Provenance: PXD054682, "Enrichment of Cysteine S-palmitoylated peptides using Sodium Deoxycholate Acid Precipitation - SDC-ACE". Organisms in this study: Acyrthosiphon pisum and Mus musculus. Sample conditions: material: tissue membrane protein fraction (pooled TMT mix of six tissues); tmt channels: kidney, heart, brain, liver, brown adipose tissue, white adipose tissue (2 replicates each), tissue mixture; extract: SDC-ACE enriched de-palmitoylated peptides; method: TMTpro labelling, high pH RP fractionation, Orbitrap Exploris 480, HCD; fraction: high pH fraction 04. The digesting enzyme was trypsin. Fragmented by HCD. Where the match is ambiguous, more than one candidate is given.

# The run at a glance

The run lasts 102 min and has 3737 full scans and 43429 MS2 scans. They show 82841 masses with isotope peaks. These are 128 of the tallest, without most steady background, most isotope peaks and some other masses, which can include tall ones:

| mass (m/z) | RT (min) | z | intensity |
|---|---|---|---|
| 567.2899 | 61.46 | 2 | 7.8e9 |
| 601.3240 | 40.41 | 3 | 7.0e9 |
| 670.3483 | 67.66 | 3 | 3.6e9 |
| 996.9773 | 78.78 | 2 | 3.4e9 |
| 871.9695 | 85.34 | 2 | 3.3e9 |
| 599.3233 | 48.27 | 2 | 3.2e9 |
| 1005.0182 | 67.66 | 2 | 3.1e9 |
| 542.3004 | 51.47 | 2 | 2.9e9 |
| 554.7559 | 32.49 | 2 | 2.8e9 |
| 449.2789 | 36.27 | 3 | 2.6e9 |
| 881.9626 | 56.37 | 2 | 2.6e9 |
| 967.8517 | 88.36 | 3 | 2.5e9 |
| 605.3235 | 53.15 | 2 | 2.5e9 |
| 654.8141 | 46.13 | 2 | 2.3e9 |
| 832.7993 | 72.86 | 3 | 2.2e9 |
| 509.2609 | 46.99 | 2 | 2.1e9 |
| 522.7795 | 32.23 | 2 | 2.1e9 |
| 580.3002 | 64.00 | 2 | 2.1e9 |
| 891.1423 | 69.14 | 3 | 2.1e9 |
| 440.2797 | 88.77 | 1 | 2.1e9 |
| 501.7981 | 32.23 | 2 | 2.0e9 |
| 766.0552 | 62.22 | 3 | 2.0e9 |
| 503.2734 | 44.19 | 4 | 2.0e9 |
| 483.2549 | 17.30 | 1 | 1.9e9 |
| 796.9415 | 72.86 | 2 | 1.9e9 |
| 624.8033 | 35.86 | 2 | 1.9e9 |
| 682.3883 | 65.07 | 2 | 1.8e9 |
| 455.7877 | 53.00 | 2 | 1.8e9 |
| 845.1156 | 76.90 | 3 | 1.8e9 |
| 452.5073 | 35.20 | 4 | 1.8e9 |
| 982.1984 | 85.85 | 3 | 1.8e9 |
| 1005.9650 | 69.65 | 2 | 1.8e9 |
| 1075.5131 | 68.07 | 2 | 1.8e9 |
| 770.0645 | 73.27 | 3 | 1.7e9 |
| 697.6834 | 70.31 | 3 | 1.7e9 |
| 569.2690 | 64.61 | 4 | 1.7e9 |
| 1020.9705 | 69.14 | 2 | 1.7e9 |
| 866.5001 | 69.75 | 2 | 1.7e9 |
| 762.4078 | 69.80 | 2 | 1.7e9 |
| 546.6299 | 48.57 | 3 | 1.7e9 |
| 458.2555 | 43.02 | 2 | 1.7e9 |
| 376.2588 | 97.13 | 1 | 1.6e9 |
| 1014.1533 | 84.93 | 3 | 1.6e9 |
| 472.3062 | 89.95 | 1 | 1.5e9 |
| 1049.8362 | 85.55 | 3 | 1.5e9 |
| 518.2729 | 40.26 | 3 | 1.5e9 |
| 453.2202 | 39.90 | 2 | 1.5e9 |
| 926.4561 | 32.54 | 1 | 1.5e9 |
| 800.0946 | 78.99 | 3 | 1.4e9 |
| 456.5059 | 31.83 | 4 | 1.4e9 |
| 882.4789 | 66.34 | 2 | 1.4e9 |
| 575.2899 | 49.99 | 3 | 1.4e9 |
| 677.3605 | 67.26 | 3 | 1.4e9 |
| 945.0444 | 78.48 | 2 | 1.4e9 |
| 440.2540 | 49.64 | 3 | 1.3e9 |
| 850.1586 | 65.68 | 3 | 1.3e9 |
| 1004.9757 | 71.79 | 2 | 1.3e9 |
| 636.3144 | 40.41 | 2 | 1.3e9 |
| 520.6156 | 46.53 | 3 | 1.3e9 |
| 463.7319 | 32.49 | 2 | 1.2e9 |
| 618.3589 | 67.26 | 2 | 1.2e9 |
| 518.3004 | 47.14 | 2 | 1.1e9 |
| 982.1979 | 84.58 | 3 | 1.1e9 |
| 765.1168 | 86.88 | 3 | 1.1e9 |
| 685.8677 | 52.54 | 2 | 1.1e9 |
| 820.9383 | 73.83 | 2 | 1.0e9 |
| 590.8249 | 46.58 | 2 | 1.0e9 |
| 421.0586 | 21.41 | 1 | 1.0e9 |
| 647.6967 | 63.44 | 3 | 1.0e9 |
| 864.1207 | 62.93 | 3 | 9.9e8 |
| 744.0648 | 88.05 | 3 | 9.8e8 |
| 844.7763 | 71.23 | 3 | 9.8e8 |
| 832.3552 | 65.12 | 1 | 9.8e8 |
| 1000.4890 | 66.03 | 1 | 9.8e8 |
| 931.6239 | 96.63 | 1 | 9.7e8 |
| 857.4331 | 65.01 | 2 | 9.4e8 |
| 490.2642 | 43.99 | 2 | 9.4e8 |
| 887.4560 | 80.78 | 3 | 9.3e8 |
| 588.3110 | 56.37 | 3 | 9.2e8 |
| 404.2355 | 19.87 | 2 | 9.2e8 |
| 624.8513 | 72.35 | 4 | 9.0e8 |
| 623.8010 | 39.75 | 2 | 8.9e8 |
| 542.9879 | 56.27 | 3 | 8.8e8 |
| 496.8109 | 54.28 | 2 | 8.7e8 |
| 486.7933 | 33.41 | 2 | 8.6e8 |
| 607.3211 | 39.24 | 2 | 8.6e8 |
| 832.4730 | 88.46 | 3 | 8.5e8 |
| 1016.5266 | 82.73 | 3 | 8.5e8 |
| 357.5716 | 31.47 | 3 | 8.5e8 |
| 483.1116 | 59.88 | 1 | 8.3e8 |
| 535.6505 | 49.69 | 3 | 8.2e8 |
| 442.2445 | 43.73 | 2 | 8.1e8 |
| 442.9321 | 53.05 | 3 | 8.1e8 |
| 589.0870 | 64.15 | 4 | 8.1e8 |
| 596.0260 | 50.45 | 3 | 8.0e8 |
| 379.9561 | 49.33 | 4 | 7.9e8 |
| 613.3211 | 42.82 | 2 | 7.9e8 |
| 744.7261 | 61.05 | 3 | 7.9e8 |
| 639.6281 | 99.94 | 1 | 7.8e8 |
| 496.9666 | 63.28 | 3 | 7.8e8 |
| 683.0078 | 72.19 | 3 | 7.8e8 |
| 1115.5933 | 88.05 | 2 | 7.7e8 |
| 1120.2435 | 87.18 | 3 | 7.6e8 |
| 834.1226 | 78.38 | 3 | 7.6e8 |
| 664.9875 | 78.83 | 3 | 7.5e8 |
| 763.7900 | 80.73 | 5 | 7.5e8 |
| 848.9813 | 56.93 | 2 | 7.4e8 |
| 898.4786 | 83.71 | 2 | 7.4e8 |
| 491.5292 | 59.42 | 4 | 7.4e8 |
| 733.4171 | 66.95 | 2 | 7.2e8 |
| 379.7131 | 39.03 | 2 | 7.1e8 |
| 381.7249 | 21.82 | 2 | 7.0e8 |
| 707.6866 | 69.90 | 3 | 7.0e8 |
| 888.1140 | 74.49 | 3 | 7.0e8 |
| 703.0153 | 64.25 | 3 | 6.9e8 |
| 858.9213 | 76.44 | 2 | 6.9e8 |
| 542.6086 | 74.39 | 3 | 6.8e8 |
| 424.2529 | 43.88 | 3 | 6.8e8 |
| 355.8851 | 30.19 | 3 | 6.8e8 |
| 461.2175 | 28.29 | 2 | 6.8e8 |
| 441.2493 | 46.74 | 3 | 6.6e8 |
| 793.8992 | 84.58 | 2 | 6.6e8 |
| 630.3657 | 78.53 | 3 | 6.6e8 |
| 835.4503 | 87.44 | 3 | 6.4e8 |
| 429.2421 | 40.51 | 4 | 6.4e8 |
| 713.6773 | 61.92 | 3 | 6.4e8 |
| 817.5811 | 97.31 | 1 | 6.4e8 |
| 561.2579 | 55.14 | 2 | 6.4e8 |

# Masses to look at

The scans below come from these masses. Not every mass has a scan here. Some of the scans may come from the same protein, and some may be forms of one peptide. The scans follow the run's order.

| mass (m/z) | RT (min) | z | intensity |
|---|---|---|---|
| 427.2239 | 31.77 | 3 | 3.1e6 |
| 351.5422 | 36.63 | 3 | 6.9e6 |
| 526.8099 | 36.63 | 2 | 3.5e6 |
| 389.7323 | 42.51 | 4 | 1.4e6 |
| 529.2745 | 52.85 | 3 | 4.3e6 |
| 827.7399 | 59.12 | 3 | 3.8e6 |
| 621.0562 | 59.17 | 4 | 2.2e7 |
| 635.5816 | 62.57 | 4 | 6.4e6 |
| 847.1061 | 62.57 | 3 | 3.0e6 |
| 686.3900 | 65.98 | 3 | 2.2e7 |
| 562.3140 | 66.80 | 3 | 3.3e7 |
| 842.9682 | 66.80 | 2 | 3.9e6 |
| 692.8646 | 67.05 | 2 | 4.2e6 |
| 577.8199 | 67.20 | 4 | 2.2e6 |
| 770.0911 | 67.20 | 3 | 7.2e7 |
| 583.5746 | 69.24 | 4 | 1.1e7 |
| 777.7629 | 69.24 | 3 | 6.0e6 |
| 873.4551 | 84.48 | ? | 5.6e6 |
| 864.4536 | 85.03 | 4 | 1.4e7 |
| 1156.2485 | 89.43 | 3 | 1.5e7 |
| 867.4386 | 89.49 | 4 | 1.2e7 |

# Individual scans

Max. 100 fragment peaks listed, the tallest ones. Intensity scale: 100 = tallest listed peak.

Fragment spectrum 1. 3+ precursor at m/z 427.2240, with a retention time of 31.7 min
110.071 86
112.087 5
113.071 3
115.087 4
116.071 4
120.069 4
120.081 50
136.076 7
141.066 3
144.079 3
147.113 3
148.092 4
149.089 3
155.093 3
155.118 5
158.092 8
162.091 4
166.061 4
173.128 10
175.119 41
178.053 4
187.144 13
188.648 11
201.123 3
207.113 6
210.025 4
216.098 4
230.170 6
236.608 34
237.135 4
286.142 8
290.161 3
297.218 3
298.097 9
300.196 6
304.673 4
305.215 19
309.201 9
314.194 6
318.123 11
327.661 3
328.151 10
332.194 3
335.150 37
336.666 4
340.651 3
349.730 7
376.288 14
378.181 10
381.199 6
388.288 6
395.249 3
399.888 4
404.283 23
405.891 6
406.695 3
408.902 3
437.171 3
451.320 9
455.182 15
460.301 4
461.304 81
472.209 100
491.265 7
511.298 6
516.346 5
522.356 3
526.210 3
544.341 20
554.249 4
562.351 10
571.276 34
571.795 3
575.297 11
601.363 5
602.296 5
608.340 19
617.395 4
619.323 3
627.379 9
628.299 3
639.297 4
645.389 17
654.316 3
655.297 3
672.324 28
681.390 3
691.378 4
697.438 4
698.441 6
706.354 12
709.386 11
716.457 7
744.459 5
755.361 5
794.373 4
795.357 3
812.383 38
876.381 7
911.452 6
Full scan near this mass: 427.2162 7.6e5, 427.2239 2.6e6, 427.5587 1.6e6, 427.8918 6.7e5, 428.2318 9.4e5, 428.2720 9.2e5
ID: [TMTpro]-VGM[Oxidation]TVHC[Carbamidomethyl]R
Posterior probability: 99%
Not ruled out: n/a
Source protein: Transcription elongation factor SPT6 (Supt6h, Q62383)
Peak identities: H immonium (110.071) | R-NH3 immonium (112.087) | y1-NH3+ (158.092) | internal TV-CO (173.128) | y1+ (175.119) | internal TV (201.123) | y3++ (236.608) | internal VH (237.135) | y4++ (286.142) | internal HC[Carbamidomethyl] (298.097) | whole tag (305.215) | y2-NH3+ (318.123) | y5-H2O++ (327.661) | y5-NH3++ (328.151) | y2+ (335.150) | y5++ (336.666) | a1+ (376.288) | b1+ (404.283) | prec-CH4SO+++ (405.891) | y3-NH3+ (455.182) | b2+ (461.304) | y3+ (472.209) | b3-CH4SO+ (544.341) | y4-NH3+ (554.249) | y4+ (571.276) | b3+ (608.340) | b4-CH4SO+ (645.389) | y5-H2O+ (654.316) | y5-NH3+ (655.297) | y5+ (672.324) | a4+ (681.390) | b4-H2O+ (691.378) | b4+ (709.386) | b5-CH4SO+ (744.459) | y6-CH4SO+ (755.361) | y7-CH4SO+ (812.383) | y7+ (876.381)

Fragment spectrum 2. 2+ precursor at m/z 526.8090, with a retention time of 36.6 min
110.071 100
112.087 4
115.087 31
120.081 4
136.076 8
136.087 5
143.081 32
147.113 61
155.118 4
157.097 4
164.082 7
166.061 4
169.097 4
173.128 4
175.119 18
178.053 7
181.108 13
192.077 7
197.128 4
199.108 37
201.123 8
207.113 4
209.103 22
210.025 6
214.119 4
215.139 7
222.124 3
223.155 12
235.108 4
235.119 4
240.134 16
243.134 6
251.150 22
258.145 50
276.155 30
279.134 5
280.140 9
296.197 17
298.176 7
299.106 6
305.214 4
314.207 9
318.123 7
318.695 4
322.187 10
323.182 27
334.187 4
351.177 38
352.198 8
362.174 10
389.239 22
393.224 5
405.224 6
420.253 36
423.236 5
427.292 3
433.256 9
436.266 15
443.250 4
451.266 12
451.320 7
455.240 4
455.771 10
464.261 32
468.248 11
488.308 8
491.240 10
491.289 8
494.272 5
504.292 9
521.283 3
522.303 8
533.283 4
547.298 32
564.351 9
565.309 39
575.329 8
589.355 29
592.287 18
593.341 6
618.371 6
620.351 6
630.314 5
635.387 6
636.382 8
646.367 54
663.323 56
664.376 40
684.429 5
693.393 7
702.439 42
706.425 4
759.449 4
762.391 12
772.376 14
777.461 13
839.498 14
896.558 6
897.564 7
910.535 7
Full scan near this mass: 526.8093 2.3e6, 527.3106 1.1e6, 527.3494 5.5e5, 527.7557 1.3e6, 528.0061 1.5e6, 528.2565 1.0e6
ID: [TMTpro]-AGVGAAFR
Posterior probability: 90%
Not ruled out: n/a
Source protein: Transmembrane protein 256 (Tmem256, Q5F285)
Peak identities: R-NH3 immonium (112.087) | F immonium (120.081) | y1+ (175.119) | whole tag (305.214) | y2+ (322.187) | y3+ (393.224) | y4+ (464.261) | y5+ (521.283) | y6+ (620.351)

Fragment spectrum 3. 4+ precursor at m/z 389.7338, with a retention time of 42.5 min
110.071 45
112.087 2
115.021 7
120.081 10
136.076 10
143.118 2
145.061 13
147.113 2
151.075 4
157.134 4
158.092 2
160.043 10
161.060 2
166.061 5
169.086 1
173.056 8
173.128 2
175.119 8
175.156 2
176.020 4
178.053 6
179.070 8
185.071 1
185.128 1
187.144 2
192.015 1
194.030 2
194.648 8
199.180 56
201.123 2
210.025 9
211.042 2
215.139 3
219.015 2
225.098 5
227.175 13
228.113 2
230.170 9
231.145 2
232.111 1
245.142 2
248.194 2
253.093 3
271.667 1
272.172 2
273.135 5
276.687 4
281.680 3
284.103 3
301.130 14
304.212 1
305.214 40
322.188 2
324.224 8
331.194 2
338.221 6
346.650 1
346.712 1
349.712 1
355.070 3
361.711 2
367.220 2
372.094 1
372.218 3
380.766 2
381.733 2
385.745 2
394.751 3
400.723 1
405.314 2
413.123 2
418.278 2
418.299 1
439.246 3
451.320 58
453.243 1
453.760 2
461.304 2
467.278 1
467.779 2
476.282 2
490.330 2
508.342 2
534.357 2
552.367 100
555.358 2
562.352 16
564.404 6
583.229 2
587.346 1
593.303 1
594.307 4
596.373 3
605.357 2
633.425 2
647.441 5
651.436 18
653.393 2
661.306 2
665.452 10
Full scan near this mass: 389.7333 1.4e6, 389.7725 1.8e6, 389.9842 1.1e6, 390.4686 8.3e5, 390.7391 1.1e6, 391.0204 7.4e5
ID: DGK[TMTpro]YHSIK[TMTpro]
Posterior probability: 99%
Not ruled out: n/a
Source protein: Uricase (Uox, P25688)
Peak identities: H immonium (110.071) | Y immonium (136.076) | a2+ (145.061) | b2+ (173.056) | whole tag (305.214) | y4-H2O++ (385.745) | y4++ (394.751) | y1+ (451.320) | b5++ (453.243) | y5-H2O++ (467.278) | y5-H2O++ M+1 (467.779) | y5++ (476.282) | y2+ (564.404) | b3-H2O+ (587.346) | b3+ (605.357) | y3-H2O+ (633.425) | y3+ (651.436) | internal GK[TMTpro]Y (653.393)

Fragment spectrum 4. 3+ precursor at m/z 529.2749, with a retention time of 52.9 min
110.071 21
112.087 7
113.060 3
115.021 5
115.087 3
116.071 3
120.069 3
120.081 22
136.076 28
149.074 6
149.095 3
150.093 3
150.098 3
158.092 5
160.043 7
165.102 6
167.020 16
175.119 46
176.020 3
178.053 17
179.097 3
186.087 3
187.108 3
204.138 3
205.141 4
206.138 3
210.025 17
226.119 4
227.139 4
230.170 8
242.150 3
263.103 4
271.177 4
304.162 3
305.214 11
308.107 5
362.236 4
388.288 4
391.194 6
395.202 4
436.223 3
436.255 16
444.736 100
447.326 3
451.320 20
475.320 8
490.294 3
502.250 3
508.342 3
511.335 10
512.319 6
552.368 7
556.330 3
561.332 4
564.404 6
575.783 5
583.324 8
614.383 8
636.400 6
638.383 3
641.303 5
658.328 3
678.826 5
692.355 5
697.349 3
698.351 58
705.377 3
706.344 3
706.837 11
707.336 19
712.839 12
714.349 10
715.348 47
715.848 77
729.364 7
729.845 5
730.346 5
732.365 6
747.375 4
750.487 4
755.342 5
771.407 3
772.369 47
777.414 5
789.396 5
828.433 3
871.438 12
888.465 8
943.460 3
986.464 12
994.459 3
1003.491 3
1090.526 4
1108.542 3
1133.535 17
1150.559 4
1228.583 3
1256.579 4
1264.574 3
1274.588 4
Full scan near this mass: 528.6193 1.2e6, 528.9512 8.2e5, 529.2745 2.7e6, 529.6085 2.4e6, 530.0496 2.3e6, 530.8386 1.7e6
ID: [TMTpro]-MFDVGGQRSER
Posterior probability: 99%
Not ruled out: n/a
Source protein: Guanine nucleotide-binding protein G(i) subunit alpha-2 (Gnai2, P08752) (or a close relative)
Peak identities: R-NH3 immonium (112.087) | F immonium (120.081) | y1-NH3+ (158.092) | y1+ (175.119) | internal GQ (186.087) | internal FD (263.103) | y2+ (304.162) | whole tag (305.214) | y3+ (391.194) | y7++ (395.202) | y8-NH3++ (436.223) | b1+ (436.255) | y8++ (444.736) | y9++ (502.250) | y10++ (575.783) | b2+ (583.324) | y5-NH3+ (658.328) | b10-H2O++ (697.349) | b3+ (698.351) | y6-NH3+ (715.348) | y7-NH3+ (772.369) | y7+ (789.396) | y8-NH3+ (871.438) | y8+ (888.465) | y9-NH3+ (986.464) | y9+ (1003.491) | y10-NH3+ (1133.535) | y10+ (1150.559)

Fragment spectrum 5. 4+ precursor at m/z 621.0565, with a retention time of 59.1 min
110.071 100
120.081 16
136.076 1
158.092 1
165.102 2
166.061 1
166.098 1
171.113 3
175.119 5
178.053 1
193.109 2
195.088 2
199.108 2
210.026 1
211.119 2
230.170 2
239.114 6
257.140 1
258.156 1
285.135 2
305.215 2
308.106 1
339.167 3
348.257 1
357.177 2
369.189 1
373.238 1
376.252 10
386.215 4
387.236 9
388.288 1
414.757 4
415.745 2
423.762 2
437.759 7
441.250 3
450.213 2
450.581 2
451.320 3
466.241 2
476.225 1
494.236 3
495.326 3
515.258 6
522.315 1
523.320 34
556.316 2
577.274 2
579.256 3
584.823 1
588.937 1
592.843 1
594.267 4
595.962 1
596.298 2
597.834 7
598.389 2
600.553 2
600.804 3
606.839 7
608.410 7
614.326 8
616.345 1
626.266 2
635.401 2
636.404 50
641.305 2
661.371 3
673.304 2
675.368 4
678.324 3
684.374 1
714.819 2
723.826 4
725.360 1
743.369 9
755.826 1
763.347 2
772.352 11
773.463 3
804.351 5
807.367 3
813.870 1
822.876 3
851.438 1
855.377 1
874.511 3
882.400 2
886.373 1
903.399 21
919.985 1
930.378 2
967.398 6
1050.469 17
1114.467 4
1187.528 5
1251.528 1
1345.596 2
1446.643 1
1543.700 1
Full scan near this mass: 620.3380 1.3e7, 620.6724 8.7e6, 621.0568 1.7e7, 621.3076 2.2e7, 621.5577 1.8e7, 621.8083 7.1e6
ID: [TMTpro]-AFIHTPTGTHFC[Carbamidomethyl]EVEQM[Oxidation]R
Posterior probability: 99%
Not ruled out: n/a
Source protein: Uricase (Uox, P25688)
Peak identities: H immonium (110.071) | F immonium (120.081) | y1-NH3+ (158.092) | internal TP-CO (171.113) | y1+ (175.119) | internal TP (199.108) | internal HT-CO (211.119) | internal HT (239.114) | internal HF-CO (257.140) | y2-CH4SO+ (258.156) | internal HF (285.135) | whole tag (305.215) | internal FC[Carbamidomethyl] (308.106) | internal VEQ-H2O (339.167) | a1+ (348.257) | internal VEQ (357.177) | b1+ (376.252) | y3-CH4SO+ (386.215) | b4++ (387.236) | b5++ (437.759) | y3+ (450.213) | internal PTGTH (494.236) | a2+ (495.326) | y4-CH4SO+ (515.258) | b2+ (523.320) | b8-H2O++ (556.316) | y4+ (579.256) | y9-CH4SO++ (594.267) | b9-H2O++ (606.839) | a3+ (608.410) | y5-CH4SO+ (614.326) | y9++ (626.266) | b3+ (636.404) | internal PTGTHF (641.305) | b10-H2O++ (675.368) | y5+ (678.324) | b10++ (684.374) | y12-CH4SO++ (723.826) | y6-CH4SO+ (743.369) | y12++ (755.826) | y13-CH4SO++ (772.352) | b4+ (773.463) | y13++ (804.351) | y6+ (807.367) | b5+ (874.511) | y7-CH4SO+ (903.399) | y7+ (967.398) | y8-CH4SO+ (1050.469) | y8+ (1114.467) | y9-CH4SO+ (1187.528) | y9+ (1251.528) | y11-CH4SO+ (1345.596) | y12-CH4SO+ (1446.643) | y13-CH4SO+ (1543.700)

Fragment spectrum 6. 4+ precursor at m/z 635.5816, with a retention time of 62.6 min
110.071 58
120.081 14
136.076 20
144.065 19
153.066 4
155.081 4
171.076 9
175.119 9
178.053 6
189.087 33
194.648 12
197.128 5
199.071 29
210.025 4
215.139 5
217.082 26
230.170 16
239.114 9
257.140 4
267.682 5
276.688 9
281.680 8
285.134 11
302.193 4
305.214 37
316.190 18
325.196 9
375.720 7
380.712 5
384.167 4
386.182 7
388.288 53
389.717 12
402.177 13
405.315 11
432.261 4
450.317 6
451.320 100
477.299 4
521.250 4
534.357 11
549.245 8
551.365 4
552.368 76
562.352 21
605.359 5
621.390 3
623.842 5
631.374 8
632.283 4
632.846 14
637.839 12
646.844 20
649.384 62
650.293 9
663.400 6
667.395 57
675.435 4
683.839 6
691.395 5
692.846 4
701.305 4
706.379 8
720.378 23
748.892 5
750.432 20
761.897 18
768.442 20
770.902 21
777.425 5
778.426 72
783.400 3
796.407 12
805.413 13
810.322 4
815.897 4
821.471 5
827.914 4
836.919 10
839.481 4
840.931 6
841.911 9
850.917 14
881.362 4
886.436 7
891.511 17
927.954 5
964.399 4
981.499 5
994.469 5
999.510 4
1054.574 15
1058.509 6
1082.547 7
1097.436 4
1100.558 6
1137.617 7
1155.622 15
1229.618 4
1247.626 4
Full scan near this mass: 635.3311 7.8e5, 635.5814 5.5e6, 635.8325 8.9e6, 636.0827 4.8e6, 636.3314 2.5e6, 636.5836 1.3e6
ID: DTK[TMTpro]EIYTHFTC[Carbamidomethyl]ATDTK[TMTpro]
Posterior probability: 99%
Not ruled out: n/a
Source protein: Guanine nucleotide-binding protein G(i) subunit alpha-2 (Gnai2, P08752) (or a close relative)
Peak identities: H immonium (110.071) | F immonium (120.081) | Y immonium (136.076) | a2+ (189.087) | b2-H2O+ (199.071) | b2+ (217.082) | internal TH (239.114) | internal HF-CO (257.140) | y2-H2O++ (267.682) | y2++ (276.688) | internal HF (285.134) | whole tag (305.214) | b3-H2O++ (316.190) | b3++ (325.196) | y4-H2O++ (375.720) | b4-H2O++ (380.712) | internal YTH-H2O (384.167) | internal THF (386.182) | b4++ (389.717) | internal YTH (402.177) | y1+ (451.320) | y2-H2O+ (534.357) | internal YTHF (549.245) | y2+ (552.368) | internal K[TMTpro]E (562.352) | a3+ (621.390) | b3-H2O+ (631.374) | b8-H2O++ (637.839) | b8++ (646.844) | b3+ (649.384) | internal TK[TMTpro]E (663.400) | y3+ (667.395) | internal K[TMTpro]EI (675.435) | y9-H2O++ (683.839) | y9++ (692.846) | b9++ (720.378) | y4-H2O+ (750.432) | b10-H2O++ (761.897) | y4+ (768.442) | b10++ (770.902) | b4+ (778.426) | y11-H2O++ (815.897) | y5-H2O+ (821.471) | y5+ (839.481) | b11-H2O++ (841.911) | b11++ (850.917) | b12++ (886.436) | b5+ (891.511) | b13-H2O++ (927.954) | y6-H2O+ (981.499) | b14++ (994.469) | y6+ (999.510) | b6+ (1054.574) | y7-H2O+ (1082.547) | y7+ (1100.558) | b7-H2O+ (1137.617) | b7+ (1155.622) | y8-H2O+ (1229.618) | y8+ (1247.626)

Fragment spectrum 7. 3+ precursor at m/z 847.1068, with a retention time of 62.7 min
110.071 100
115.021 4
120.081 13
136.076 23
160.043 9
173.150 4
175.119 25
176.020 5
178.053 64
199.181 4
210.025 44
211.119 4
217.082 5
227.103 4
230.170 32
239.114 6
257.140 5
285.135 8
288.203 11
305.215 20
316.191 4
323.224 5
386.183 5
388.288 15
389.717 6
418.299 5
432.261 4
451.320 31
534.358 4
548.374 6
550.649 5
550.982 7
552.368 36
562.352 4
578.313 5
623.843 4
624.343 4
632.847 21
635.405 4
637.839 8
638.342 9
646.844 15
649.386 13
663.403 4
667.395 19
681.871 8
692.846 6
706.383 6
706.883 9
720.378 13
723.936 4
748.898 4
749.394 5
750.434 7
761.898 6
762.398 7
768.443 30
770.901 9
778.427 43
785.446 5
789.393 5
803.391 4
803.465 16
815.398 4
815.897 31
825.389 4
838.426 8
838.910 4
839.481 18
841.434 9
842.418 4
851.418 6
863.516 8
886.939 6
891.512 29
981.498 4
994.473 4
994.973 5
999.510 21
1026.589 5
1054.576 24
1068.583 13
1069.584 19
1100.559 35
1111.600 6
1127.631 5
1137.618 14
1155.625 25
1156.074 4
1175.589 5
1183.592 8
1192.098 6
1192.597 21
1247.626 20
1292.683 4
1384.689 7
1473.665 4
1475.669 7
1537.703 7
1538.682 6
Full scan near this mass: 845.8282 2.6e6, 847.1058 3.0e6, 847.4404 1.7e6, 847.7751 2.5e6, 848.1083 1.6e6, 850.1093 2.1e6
The same neutral mass as scan 6, at another charge and at about the same time. The peaks in common include scan 6's y2+, y3+, y4+, y5+, y6+, y7+, y8+ and y9++.
ID: DTK[TMTpro]EIYTHFTC[Carbamidomethyl]ATDTK[TMTpro]
Posterior probability: 99%
Not ruled out: n/a
Source protein: Guanine nucleotide-binding protein G(i) subunit alpha-2 (Gnai2, P08752) (or a close relative)
Peak identities: H immonium (110.071) | F immonium (120.081) | Y immonium (136.076) | internal TH-CO (211.119) | b2+ (217.082) | internal TH (239.114) | internal HF-CO (257.140) | internal HF (285.135) | whole tag (305.215) | b3-H2O++ (316.191) | internal THF (386.183) | b4++ (389.717) | y1+ (451.320) | y2-H2O+ (534.358) | y2+ (552.368) | internal K[TMTpro]E (562.352) | b7++ (578.313) | b8-H2O++ (637.839) | b8-H2O++ M+1 (638.342) | b8++ (646.844) | b3+ (649.386) | internal TK[TMTpro]E (663.403) | y3+ (667.395) | y9++ (692.846) | b9++ (720.378) | y4-H2O+ (750.434) | b10-H2O++ (761.898) | b10-H2O++ M+1 (762.398) | y4+ (768.443) | b10++ (770.901) | b4+ (778.427) | y11-H2O++ (815.897) | y5+ (839.481) | prec-NH3+++ (841.434) | a5+ (863.516) | b5+ (891.512) | y6-H2O+ (981.498) | b14++ (994.473) | b14++ M+1 (994.973) | y6+ (999.510) | b6+ (1054.576) | y7+ (1100.559) | a7+ (1127.631) | b7-H2O+ (1137.618) | b7+ (1155.625) | y8+ (1247.626) | b8+ (1292.683) | y9+ (1384.689)

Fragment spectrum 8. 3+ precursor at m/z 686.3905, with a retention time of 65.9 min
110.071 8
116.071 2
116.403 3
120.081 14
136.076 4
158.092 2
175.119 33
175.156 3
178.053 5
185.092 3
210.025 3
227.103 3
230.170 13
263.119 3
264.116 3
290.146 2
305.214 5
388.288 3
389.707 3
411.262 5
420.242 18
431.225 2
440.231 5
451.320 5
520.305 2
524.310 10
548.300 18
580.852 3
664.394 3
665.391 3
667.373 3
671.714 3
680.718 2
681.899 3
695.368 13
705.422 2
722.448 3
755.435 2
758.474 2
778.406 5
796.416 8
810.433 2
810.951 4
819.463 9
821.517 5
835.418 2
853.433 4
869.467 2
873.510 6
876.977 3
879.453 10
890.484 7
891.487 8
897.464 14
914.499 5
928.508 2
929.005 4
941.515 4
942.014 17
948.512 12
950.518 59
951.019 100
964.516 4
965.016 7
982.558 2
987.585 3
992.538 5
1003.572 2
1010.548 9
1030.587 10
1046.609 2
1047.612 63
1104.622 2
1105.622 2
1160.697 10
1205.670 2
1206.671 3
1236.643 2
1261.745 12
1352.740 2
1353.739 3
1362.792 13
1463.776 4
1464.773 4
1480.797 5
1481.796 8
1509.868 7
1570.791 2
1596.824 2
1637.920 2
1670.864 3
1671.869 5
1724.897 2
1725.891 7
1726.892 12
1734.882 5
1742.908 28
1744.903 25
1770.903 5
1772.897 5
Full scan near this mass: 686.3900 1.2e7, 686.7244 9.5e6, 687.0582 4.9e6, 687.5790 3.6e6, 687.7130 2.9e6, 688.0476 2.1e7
ID: [TMTpro]-DQFTTLPEVK[TMTpro]DR
Posterior probability: 99%
Not ruled out: n/a
Source protein: Uricase (Uox, P25688)
Peak identities: F immonium (120.081) | y1-NH3+ (158.092) | y1+ (175.119) | internal PE (227.103) | y2+ (290.146) | whole tag (305.214) | y4++ (411.262) | b1+ (420.242) | a2+ (520.305) | y6++ (524.310) | b2+ (548.300) | y7++ (580.852) | a3+ (667.373) | prec-NH3+++ (680.718) | y9++ (681.899) | b3+ (695.368) | y3-NH3+ (705.422) | y3+ (722.448) | y10++ (755.435) | internal PEVK[TMTpro] (758.474) | b4-H2O+ (778.406) | b4+ (796.416) | y11-NH3++ (810.951) | y11++ (819.463) | y4+ (821.517) | a5+ (869.467) | b5-H2O+ (879.453) | b5+ (897.464) | a6+ (982.558) | b6-H2O+ (992.538) | b6+ (1010.548) | y6-NH3+ (1030.587) | y6+ (1047.612) | y7+ (1160.697) | b8+ (1236.643) | y8+ (1261.745) | y9+ (1362.792) | y10+ (1509.868) | y11+ (1637.920)

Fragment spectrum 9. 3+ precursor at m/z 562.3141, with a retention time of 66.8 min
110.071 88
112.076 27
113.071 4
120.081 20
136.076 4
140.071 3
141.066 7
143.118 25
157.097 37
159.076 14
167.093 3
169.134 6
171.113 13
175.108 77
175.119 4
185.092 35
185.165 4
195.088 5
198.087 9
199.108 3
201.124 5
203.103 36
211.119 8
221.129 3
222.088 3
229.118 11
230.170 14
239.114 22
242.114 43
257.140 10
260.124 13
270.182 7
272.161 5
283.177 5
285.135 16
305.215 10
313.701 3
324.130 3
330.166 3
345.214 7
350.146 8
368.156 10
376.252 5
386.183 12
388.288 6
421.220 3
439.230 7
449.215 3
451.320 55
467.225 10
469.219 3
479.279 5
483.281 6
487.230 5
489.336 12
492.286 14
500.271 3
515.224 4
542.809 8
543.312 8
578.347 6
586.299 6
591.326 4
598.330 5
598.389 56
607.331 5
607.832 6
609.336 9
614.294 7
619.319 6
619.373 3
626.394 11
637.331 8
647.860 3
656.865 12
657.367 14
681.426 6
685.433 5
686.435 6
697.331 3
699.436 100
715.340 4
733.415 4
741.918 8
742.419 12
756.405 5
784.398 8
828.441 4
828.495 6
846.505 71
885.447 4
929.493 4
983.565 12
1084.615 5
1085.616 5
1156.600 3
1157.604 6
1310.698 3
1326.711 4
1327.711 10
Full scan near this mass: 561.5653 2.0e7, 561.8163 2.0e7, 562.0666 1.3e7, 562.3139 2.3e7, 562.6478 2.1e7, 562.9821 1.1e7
ID: TTGIVETHFTFK[TMTpro]
Posterior probability: 99%
Not ruled out: n/a
Source protein: Guanine nucleotide-binding protein G(i) subunit alpha-2 (Gnai2, P08752) (or a close relative)
Peak identities: H immonium (110.071) | F immonium (120.081) | internal TG-H2O (141.066) | internal GI-CO (143.118) | internal TG (159.076) | internal GI (171.113) | a2+ (175.108) | b2-H2O+ (185.092) | internal VE-CO (201.124) | b2+ (203.103) | internal TH-CO (211.119) | internal VE (229.118) | internal TH (239.114) | b3-H2O+ (242.114) | internal HF-CO (257.140) | b3+ (260.124) | internal GIV (270.182) | internal TGI (272.161) | internal HF (285.135) | whole tag (305.215) | internal VET (330.166) | internal ETH-H2O (350.146) | internal ETH (368.156) | internal THF (386.183) | y1+ (451.320) | internal VETH (467.225) | y5-H2O++ (483.281) | internal THFT (487.230) | y5++ (492.286) | internal ETHF (515.224) | y6++ (542.809) | y6++ M+1 (543.312) | y7-H2O++ (598.330) | y2+ (598.389) | y7++ (607.331) | y7++ M+1 (607.832) | y8-H2O++ (647.860) | y8++ (656.865) | y8++ M+1 (657.367) | y3-H2O+ (681.426) | y3+ (699.436) | y10++ (741.918) | y10++ M+1 (742.419) | y4-H2O+ (828.495) | y4+ (846.505) | y5+ (983.565) | y6+ (1084.615) | y6+ M+1 (1085.616)

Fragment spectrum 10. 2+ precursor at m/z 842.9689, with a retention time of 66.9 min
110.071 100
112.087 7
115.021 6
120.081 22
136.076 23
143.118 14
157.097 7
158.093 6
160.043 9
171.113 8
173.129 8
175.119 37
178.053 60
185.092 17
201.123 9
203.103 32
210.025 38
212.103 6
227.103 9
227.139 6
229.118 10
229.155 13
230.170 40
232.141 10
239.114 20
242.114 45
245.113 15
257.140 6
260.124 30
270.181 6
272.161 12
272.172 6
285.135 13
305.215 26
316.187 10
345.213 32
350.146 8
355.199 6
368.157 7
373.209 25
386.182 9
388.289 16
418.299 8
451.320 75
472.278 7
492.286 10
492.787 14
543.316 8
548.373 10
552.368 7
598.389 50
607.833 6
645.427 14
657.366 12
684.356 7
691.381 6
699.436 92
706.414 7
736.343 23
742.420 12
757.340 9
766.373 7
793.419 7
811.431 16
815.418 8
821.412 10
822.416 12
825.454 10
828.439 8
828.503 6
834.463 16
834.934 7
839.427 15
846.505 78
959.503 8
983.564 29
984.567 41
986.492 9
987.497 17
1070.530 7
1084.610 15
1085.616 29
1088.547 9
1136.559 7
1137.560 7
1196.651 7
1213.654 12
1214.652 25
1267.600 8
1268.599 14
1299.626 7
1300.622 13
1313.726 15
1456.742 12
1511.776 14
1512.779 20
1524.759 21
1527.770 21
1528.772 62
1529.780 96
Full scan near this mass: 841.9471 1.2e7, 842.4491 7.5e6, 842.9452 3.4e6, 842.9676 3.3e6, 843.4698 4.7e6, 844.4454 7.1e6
The same neutral mass as scan 9, at another charge and at about the same time. Shared peaks include scan 9's b2+, b3+, y1+, y2+, y3+, y4+, y5+ and y6+.
ID: TTGIVETHFTFK[TMTpro]
Posterior probability: 99%
Not ruled out: n/a
Source protein: Guanine nucleotide-binding protein G(i) subunit alpha-2 (Gnai2, P08752) (or a close relative)
Peak identities: H immonium (110.071) | F immonium (120.081) | b2-H2O+ (185.092) | b2+ (203.103) | b3-H2O+ (242.114) | b3+ (260.124) | internal GIV (270.181) | internal TGI (272.161) | whole tag (305.215) | a4+ (345.213) | internal ETH-H2O (350.146) | b4-H2O+ (355.199) | internal ETH (368.157) | b4+ (373.209) | internal THF (386.182) | y1+ (451.320) | b5+ (472.278) | y2+ (598.389) | b7-H2O+ (684.356) | y3+ (699.436) | a8+ (811.431) | b8-H2O+ (821.412) | b8+ (839.427) | y4+ (846.505) | y5+ (983.564) | b9+ (986.492) | y6+ (1084.610) | y7+ (1213.654)

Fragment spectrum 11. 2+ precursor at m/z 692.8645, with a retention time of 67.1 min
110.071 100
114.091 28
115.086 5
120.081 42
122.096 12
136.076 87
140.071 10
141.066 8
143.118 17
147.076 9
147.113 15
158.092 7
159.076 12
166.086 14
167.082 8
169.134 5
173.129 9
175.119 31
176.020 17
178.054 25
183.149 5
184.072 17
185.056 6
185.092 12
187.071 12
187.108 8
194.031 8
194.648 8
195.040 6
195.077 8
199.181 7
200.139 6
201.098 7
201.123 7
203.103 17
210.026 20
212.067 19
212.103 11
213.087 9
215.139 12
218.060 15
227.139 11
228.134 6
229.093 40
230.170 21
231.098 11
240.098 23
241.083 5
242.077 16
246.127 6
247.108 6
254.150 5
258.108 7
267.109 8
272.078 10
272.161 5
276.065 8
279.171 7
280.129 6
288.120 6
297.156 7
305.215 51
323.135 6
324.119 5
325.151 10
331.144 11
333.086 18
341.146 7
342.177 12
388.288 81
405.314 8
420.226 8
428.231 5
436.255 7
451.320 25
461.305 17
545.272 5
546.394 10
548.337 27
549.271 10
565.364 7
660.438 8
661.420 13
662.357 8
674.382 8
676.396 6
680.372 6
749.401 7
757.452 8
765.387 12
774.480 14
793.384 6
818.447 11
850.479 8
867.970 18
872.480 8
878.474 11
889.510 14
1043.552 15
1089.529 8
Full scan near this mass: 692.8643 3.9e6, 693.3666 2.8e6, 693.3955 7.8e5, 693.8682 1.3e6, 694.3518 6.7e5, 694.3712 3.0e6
ID: NNLK[TMTpro]DC[Carbamidomethyl]GLF
Posterior probability: 99%
Not ruled out: n/a
Source protein: Guanine nucleotide-binding protein G(i) subunit alpha-2 (Gnai2, P08752) (or a close relative)
Peak identities: F immonium (120.081) | y1+ (166.086) | a2+ (201.098) | b2-NH3+ (212.067) | b2+ (229.093) | y2+ (279.171) | whole tag (305.215) | b3-NH3+ (325.151) | b3+ (342.177) | b5-H2O++ (436.255) | b7-NH3++ (545.272) | b4-NH3+ (757.452) | b4+ (774.480) | b5-NH3+ (872.480) | b5+ (889.510) | y6+ (1043.552) | b7-NH3+ (1089.529)

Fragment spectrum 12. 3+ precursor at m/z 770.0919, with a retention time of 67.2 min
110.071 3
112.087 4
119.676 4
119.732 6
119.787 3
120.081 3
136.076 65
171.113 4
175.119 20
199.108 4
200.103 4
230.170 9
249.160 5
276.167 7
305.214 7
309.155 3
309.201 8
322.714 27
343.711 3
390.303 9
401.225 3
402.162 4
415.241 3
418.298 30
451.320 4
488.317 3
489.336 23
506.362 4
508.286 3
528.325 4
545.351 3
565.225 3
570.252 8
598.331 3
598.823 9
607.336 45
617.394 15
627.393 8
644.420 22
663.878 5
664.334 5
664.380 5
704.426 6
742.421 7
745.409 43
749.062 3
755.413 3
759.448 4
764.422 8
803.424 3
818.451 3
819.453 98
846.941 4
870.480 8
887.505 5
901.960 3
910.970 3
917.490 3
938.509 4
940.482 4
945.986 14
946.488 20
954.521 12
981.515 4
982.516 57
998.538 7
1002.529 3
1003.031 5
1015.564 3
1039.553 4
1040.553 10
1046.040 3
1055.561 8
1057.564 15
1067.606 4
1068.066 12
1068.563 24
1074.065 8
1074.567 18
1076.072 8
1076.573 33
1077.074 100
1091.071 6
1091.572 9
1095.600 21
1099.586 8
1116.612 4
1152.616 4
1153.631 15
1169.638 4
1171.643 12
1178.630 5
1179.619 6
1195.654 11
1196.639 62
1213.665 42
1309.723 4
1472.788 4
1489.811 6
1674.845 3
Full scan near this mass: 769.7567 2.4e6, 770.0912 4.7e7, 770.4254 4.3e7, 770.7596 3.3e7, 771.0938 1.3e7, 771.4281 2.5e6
ID: [TMTpro]-IAQSDYIPTQQDVLRTR
Posterior probability: 99%
Not ruled out: n/a
Source protein: Guanine nucleotide-binding protein G(i) subunit alpha-2 (Gnai2, P08752)
Peak identities: R-NH3 immonium (112.087) | Y immonium (136.076) | internal PT-CO (171.113) | y1+ (175.119) | internal PT (199.108) | internal AQ (200.103) | y2+ (276.167) | whole tag (305.214) | y5++ (322.714) | a1+ (390.303) | internal AQSD (402.162) | y3-NH3+ (415.241) | b1+ (418.298) | b2+ (489.336) | y8++ (508.286) | y4-NH3+ (528.325) | y4+ (545.351) | internal PTQQD (570.252) | y10-H2O++ (598.331) | y10-NH3++ (598.823) | y10++ (607.336) | b3+ (617.394) | y5-NH3+ (627.393) | y5+ (644.420) | y11++ (663.878) | y11++ M+1 (664.380) | b4+ (704.426) | y6-NH3+ (742.421) | y12++ (745.409) | y6+ (759.448) | prec-NH3+++ (764.422) | b5+ (819.453) | y7-NH3+ (870.480) | y7+ (887.505) | y15-NH3++ (901.960) | y16++ (945.986) | y16++ M+1 (946.488) | a6+ (954.521) | b6+ (982.516) | y8-NH3+ (998.538) | y8+ (1015.564) | a7+ (1067.606) | b7+ (1095.600) | y9-NH3+ (1099.586) | y9+ (1116.612) | y10-H2O+ (1195.654) | y10-NH3+ (1196.639) | y10+ (1213.665) | y11-NH3+ (1309.723) | y12-NH3+ (1472.788) | y12+ (1489.811) | y14-NH3+ (1674.845)

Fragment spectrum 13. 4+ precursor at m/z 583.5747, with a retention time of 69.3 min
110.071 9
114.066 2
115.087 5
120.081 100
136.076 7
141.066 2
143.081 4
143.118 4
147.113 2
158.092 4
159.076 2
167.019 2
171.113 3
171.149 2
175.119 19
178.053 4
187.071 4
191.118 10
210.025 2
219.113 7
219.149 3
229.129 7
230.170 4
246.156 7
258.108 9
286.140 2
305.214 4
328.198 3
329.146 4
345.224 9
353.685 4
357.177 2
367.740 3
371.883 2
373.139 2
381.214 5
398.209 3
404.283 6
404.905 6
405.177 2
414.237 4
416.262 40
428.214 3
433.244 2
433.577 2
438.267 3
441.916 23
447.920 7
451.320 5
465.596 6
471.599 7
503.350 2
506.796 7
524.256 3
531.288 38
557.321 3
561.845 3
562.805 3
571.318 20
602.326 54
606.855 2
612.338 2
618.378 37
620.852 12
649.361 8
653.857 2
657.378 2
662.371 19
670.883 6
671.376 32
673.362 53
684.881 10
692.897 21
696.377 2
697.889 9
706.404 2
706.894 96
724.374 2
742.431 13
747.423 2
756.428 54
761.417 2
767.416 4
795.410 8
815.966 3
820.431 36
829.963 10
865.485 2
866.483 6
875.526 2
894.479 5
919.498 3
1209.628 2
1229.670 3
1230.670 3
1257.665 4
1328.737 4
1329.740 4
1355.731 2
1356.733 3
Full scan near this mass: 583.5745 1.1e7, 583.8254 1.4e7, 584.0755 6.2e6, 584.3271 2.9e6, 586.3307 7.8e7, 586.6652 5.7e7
ID: [TMTpro]-VVDTRHEVTAVFAADAVAR
Posterior probability: 99%
Not ruled out: n/a
Source protein: 2-hydroxyacyl-CoA lyase 2 (Ilvbl, Q8BU33)
Peak identities: H immonium (110.071) | internal AA-CO (115.087) | F immonium (120.081) | internal AA (143.081) | internal AV-CO (143.118) | y1-NH3+ (158.092) | internal AD-CO (159.076) | internal AV (171.113) | y1+ (175.119) | internal AD (187.071) | internal FA-CO (191.118) | internal FA (219.113) | y2-NH3+ (229.129) | y2+ (246.156) | internal AAD (258.108) | internal DAV (286.140) | whole tag (305.214) | y3-NH3+ (328.198) | internal AADA (329.146) | y3+ (345.224) | internal ADAV (357.177) | b7+++ (381.214) | b1+ (404.283) | internal FAAD (405.177) | b8+++ (414.237) | y4+ (416.262) | b5++ (438.267) | b9+++ (447.920) | b10+++ (471.599) | b2+ (503.350) | b6++ (506.796) | internal TRHE (524.256) | y5+ (531.288) | b7-NH3++ (562.805) | b7++ (571.318) | y6+ (602.326) | b8-NH3++ (612.338) | b3+ (618.378) | b8++ (620.852) | b9-H2O++ (662.371) | b9++ (671.376) | y7+ (673.362) | b10-H2O++ (697.889) | b10++ (706.894) | b11-H2O++ (747.423) | b11++ (756.428) | y8+ (820.431) | b12++ (829.963) | b13++ (865.485) | b5+ (875.526) | y9+ (919.498)

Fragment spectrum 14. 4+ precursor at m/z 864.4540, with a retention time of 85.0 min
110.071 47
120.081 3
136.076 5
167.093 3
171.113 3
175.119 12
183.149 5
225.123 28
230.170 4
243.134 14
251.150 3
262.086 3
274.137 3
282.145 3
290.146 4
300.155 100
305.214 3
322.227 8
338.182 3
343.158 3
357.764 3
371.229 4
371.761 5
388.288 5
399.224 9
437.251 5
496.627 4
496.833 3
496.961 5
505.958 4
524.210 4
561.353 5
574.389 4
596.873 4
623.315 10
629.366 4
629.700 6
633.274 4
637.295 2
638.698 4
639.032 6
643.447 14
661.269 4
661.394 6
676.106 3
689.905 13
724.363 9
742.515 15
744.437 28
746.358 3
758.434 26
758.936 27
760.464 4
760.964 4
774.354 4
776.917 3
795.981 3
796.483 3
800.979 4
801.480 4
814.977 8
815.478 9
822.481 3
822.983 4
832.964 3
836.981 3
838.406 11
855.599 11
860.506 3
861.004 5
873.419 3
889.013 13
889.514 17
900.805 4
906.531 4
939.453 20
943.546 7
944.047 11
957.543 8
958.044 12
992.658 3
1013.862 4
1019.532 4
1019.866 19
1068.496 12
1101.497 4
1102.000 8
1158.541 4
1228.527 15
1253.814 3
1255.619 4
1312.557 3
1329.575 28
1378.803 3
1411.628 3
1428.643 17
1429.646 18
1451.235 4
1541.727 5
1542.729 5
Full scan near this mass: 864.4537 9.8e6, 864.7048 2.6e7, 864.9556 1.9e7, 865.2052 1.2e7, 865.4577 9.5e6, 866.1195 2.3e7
ID: [Acetyl]-SIGVPIK[TMTpro]VLHEAEGHIVTC[Carbamidomethyl]ETNTGEVYR
Posterior probability: 99%
Not ruled out: n/a
Source protein: Small nuclear ribonucleoprotein Sm D3 (Snrpd3, P62320)
Peak identities: H immonium (110.071) | Y immonium (136.076) | internal IG (171.113) | y1+ (175.119) | b2-H2O+ (225.123) | b2+ (243.134) | internal LH (251.150) | internal TC[Carbamidomethyl] (262.086) | b3-H2O+ (282.145) | b3+ (300.155) | whole tag (305.214) | y2+ (338.182) | a4+ (371.229) | b4+ (399.224) | y3+ (437.251) | y5+ (623.315) | b15+++ (638.698) | b15+++ M+1 (639.032) | internal PIK[TMTpro] (643.447) | y6+ (724.363) | internal VPIK[TMTpro] (742.515) | b11++ (760.464) | b11++ M+1 (760.964) | b12++ (795.981) | b12++ M+1 (796.483) | y7+ (838.406) | internal PIK[TMTpro]VL (855.599) | b13++ (860.506) | b13++ M+1 (861.004) | b14++ (889.013) | b14++ M+1 (889.514) | y8+ (939.453) | b15++ (957.543) | b15++ M+1 (958.044) | internal PIK[TMTpro]VLH (992.658) | y24+++ (1019.532) | y9+ (1068.496) | y19++ (1101.497) | y19++ M+1 (1102.000) | y10+ (1228.527) | b9+ (1253.814) | y11-NH3+ (1312.557) | y11+ (1329.575) | y12-NH3+ (1411.628) | y12+ (1428.643) | y12+ M+1 (1429.646) | y13+ (1541.727) | y13+ M+1 (1542.729)

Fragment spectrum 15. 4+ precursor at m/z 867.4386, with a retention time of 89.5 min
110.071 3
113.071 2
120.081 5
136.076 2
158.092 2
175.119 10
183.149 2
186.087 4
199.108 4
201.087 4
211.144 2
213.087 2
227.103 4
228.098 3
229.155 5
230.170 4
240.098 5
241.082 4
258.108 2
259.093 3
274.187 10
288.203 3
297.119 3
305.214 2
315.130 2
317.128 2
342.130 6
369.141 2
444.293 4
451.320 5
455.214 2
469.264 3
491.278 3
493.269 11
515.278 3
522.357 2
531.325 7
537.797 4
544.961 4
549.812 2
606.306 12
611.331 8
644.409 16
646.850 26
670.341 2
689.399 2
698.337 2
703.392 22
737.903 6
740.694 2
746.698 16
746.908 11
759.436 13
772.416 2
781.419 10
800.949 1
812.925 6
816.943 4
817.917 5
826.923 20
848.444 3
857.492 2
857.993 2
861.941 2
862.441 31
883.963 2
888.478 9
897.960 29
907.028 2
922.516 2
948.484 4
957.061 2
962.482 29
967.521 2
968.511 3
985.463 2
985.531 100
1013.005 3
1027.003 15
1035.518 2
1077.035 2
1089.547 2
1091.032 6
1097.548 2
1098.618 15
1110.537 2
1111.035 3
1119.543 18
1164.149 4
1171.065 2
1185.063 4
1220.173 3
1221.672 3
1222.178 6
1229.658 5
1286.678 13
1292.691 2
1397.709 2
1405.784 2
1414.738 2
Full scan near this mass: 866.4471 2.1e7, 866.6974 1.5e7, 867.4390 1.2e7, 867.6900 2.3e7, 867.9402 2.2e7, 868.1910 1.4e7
ID: [TMTpro]-ADDARQLFALSC[Carbamidomethyl]AAEEQGMLPEDLSGVIR
Posterior probability: 99%
Not ruled out: n/a
Source protein: Guanine nucleotide-binding protein G(i) subunit alpha-2 (Gnai2, P08752)
Peak identities: F immonium (120.081) | y1-NH3+ (158.092) | y1+ (175.119) | internal LP-CO (183.149) | internal QG (186.087) | internal PE-CO (199.108) | internal AE (201.087) | internal LP (211.144) | internal PE (227.103) | internal EQ-H2O (240.098) | internal EE-H2O (241.082) | internal EQ (258.108) | internal EE (259.093) | y2+ (288.203) | internal EQG-H2O (297.119) | whole tag (305.214) | internal EQG (315.130) | internal QGM (317.128) | internal PED (342.130) | y4+ (444.293) | internal LPED (455.214) | b2+ (491.278) | y9++ (493.269) | y5+ (531.325) | b7++ (537.797) | y10++ (549.812) | b3+ (606.306) | b8++ (611.331) | y6+ (644.409) | b9++ (646.850) | b10++ (703.392) | b11-H2O++ (737.903) | b11++ (746.908) | y7+ (759.436) | b12-H2O++ (817.917) | b12++ (826.923) | b13++ (862.441) | y8+ (888.478) | b14++ (897.960) | b15++ (962.482) | y9-H2O+ (967.521) | y9-NH3+ (968.511) | y9+ (985.531) | b16++ (1027.003) | b17++ (1091.032) | y10+ (1098.618) | b18-H2O++ (1110.537) | b18-NH3++ (1111.035) | b18++ (1119.543) | b19++ (1185.063) | y11+ (1229.658) | y12+ (1286.678) | b9+ (1292.691) | y13-NH3+ (1397.709) | b10+ (1405.784) | y13+ (1414.738)

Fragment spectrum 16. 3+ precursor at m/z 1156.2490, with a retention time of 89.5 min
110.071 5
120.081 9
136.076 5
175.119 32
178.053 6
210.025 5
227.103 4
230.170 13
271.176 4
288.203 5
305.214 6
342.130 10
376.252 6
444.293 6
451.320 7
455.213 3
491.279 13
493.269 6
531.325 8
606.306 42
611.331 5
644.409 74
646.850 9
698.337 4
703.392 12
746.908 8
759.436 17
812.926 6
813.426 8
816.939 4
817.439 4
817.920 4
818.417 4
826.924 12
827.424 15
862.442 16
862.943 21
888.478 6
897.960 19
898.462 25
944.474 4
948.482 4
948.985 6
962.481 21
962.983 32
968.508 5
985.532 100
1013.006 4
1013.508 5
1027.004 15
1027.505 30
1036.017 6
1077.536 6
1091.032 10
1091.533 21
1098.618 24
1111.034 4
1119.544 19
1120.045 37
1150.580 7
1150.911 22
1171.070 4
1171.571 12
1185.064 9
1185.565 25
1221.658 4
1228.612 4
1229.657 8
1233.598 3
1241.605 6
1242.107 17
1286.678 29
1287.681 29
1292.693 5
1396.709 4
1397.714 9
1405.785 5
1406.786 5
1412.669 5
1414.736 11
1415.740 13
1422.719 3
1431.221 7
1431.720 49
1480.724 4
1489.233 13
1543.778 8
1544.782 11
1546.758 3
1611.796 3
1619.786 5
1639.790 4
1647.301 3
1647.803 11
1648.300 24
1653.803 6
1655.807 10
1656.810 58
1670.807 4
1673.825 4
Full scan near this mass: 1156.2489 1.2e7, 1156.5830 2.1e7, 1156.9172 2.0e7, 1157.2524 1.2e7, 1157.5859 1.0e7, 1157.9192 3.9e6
Same neutral mass as scan 15, at another charge and at about the same time. The peaks in common include that scan's y7+, y8+, y9+, y9++, y10+, y11+, y12+ and y13+.
ID: [TMTpro]-ADDARQLFALSC[Carbamidomethyl]AAEEQGMLPEDLSGVIR
Posterior probability: 99%
Not ruled out: n/a
Source protein: Guanine nucleotide-binding protein G(i) subunit alpha-2 (Gnai2, P08752)
Peak identities: F immonium (120.081) | y1+ (175.119) | internal PE (227.103) | y2-NH3+ (271.176) | y2+ (288.203) | whole tag (305.214) | internal PED (342.130) | b1+ (376.252) | y4+ (444.293) | internal LPED (455.213) | b2+ (491.279) | y9++ (493.269) | y5+ (531.325) | b3+ (606.306) | b8++ (611.331) | y6+ (644.409) | b9++ (646.850) | b10++ (703.392) | b11++ (746.908) | y7+ (759.436) | b12-H2O++ (817.920) | b12-NH3++ (818.417) | b12++ (826.924) | b12++ M+1 (827.424) | b13++ (862.442) | b13++ M+1 (862.943) | y8+ (888.478) | b14++ (897.960) | b14++ M+1 (898.462) | b6-NH3+ (944.474) | b15++ (962.481) | b15++ M+1 (962.983) | y9-NH3+ (968.508) | y9+ (985.532) | b16++ (1027.004) | b16++ M+1 (1027.505) | b17++ (1091.032) | b17++ M+1 (1091.533) | y10+ (1098.618) | b18-NH3++ (1111.034) | b18++ (1119.544) | b18++ M+1 (1120.045) | prec-NH3+++ (1150.580) | prec-NH3+++ M+1 (1150.911) | b19++ (1185.064) | b19++ M+1 (1185.565) | b8+ (1221.658) | y11+ (1229.657) | b20++ (1241.605) | b20++ M+1 (1242.107) | y12+ (1286.678) | y12+ M+1 (1287.681) | b9+ (1292.693) | y13-NH3+ (1397.714) | b10+ (1405.785) | b10+ M+1 (1406.786) | y13+ (1414.736) | y13+ M+1 (1415.740) | y26++ (1431.221) | y14+ (1543.778) | y14+ M+1 (1544.782) | y15-NH3+ (1655.807)

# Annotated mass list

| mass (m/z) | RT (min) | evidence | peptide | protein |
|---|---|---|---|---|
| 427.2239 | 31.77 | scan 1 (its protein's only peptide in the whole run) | [TMTpro]-VGM[Oxidation]TVHC[Carbamidomethyl]R | Supt6h (rests on one peptide) |
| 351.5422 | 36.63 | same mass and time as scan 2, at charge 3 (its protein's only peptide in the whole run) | [TMTpro]-AGVGAAFR | Tmem256 (rests on one peptide) |
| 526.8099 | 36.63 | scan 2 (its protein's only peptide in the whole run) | [TMTpro]-AGVGAAFR | Tmem256 (rests on one peptide) |
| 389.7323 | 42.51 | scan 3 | DGK[TMTpro]YHSIK[TMTpro] | Uox |
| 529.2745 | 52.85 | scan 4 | [TMTpro]-MFDVGGQRSER | Gnai2 (or a close relative) |
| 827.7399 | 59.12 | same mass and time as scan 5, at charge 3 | [TMTpro]-AFIHTPTGTHFC[Carbamidomethyl]EVEQM[Oxidation]R | Uox |
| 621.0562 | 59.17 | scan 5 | [TMTpro]-AFIHTPTGTHFC[Carbamidomethyl]EVEQM[Oxidation]R | Uox |
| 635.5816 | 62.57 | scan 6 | DTK[TMTpro]EIYTHFTC[Carbamidomethyl]ATDTK[TMTpro] | Gnai2 (or a close relative) |
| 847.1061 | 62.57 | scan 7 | DTK[TMTpro]EIYTHFTC[Carbamidomethyl]ATDTK[TMTpro] | Gnai2 (or a close relative) |
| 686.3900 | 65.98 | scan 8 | [TMTpro]-DQFTTLPEVK[TMTpro]DR | Uox |
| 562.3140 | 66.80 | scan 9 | TTGIVETHFTFK[TMTpro] | Gnai2 (or a close relative) |
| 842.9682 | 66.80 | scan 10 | TTGIVETHFTFK[TMTpro] | Gnai2 (or a close relative) |
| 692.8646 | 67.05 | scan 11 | NNLK[TMTpro]DC[Carbamidomethyl]GLF | Gnai2 (or a close relative) |
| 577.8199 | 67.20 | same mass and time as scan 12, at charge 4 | [TMTpro]-IAQSDYIPTQQDVLRTR | Gnai2 |
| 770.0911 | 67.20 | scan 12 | [TMTpro]-IAQSDYIPTQQDVLRTR | Gnai2 |
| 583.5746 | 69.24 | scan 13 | [TMTpro]-VVDTRHEVTAVFAADAVAR | Ilvbl |
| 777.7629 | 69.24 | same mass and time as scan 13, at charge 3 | [TMTpro]-VVDTRHEVTAVFAADAVAR | Ilvbl |
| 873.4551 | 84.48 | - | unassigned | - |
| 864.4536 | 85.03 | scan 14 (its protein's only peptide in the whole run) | [Acetyl]-SIGVPIK[TMTpro]VLHEAEGHIVTC[Carbamidomethyl]ETNTGEVYR | Snrpd3 (rests on one peptide) |
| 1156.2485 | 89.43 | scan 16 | [TMTpro]-ADDARQLFALSC[Carbamidomethyl]AAEEQGMLPEDLSGVIR | Gnai2 |
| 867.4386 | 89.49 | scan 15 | [TMTpro]-ADDARQLFALSC[Carbamidomethyl]AAEEQGMLPEDLSGVIR | Gnai2 |

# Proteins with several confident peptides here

- Scans 3, 5 and 8: 3 peptides of Uricase (Uox, P25688). These scans cover residues 34-41, 130-147 and 176-187 of its 303 residues.
- Scans 4, 6, 7, 9, 10, 11, 12, 15 and 16: 6 peptides of Guanine nucleotide-binding protein G(i) subunit alpha-2 (Gnai2, P08752). These scans cover residues 101-129, 163-179, 182-193, 199-209, 316-331 and 347-355 of its 355 residues. 4 of the peptides could also come from a close relative.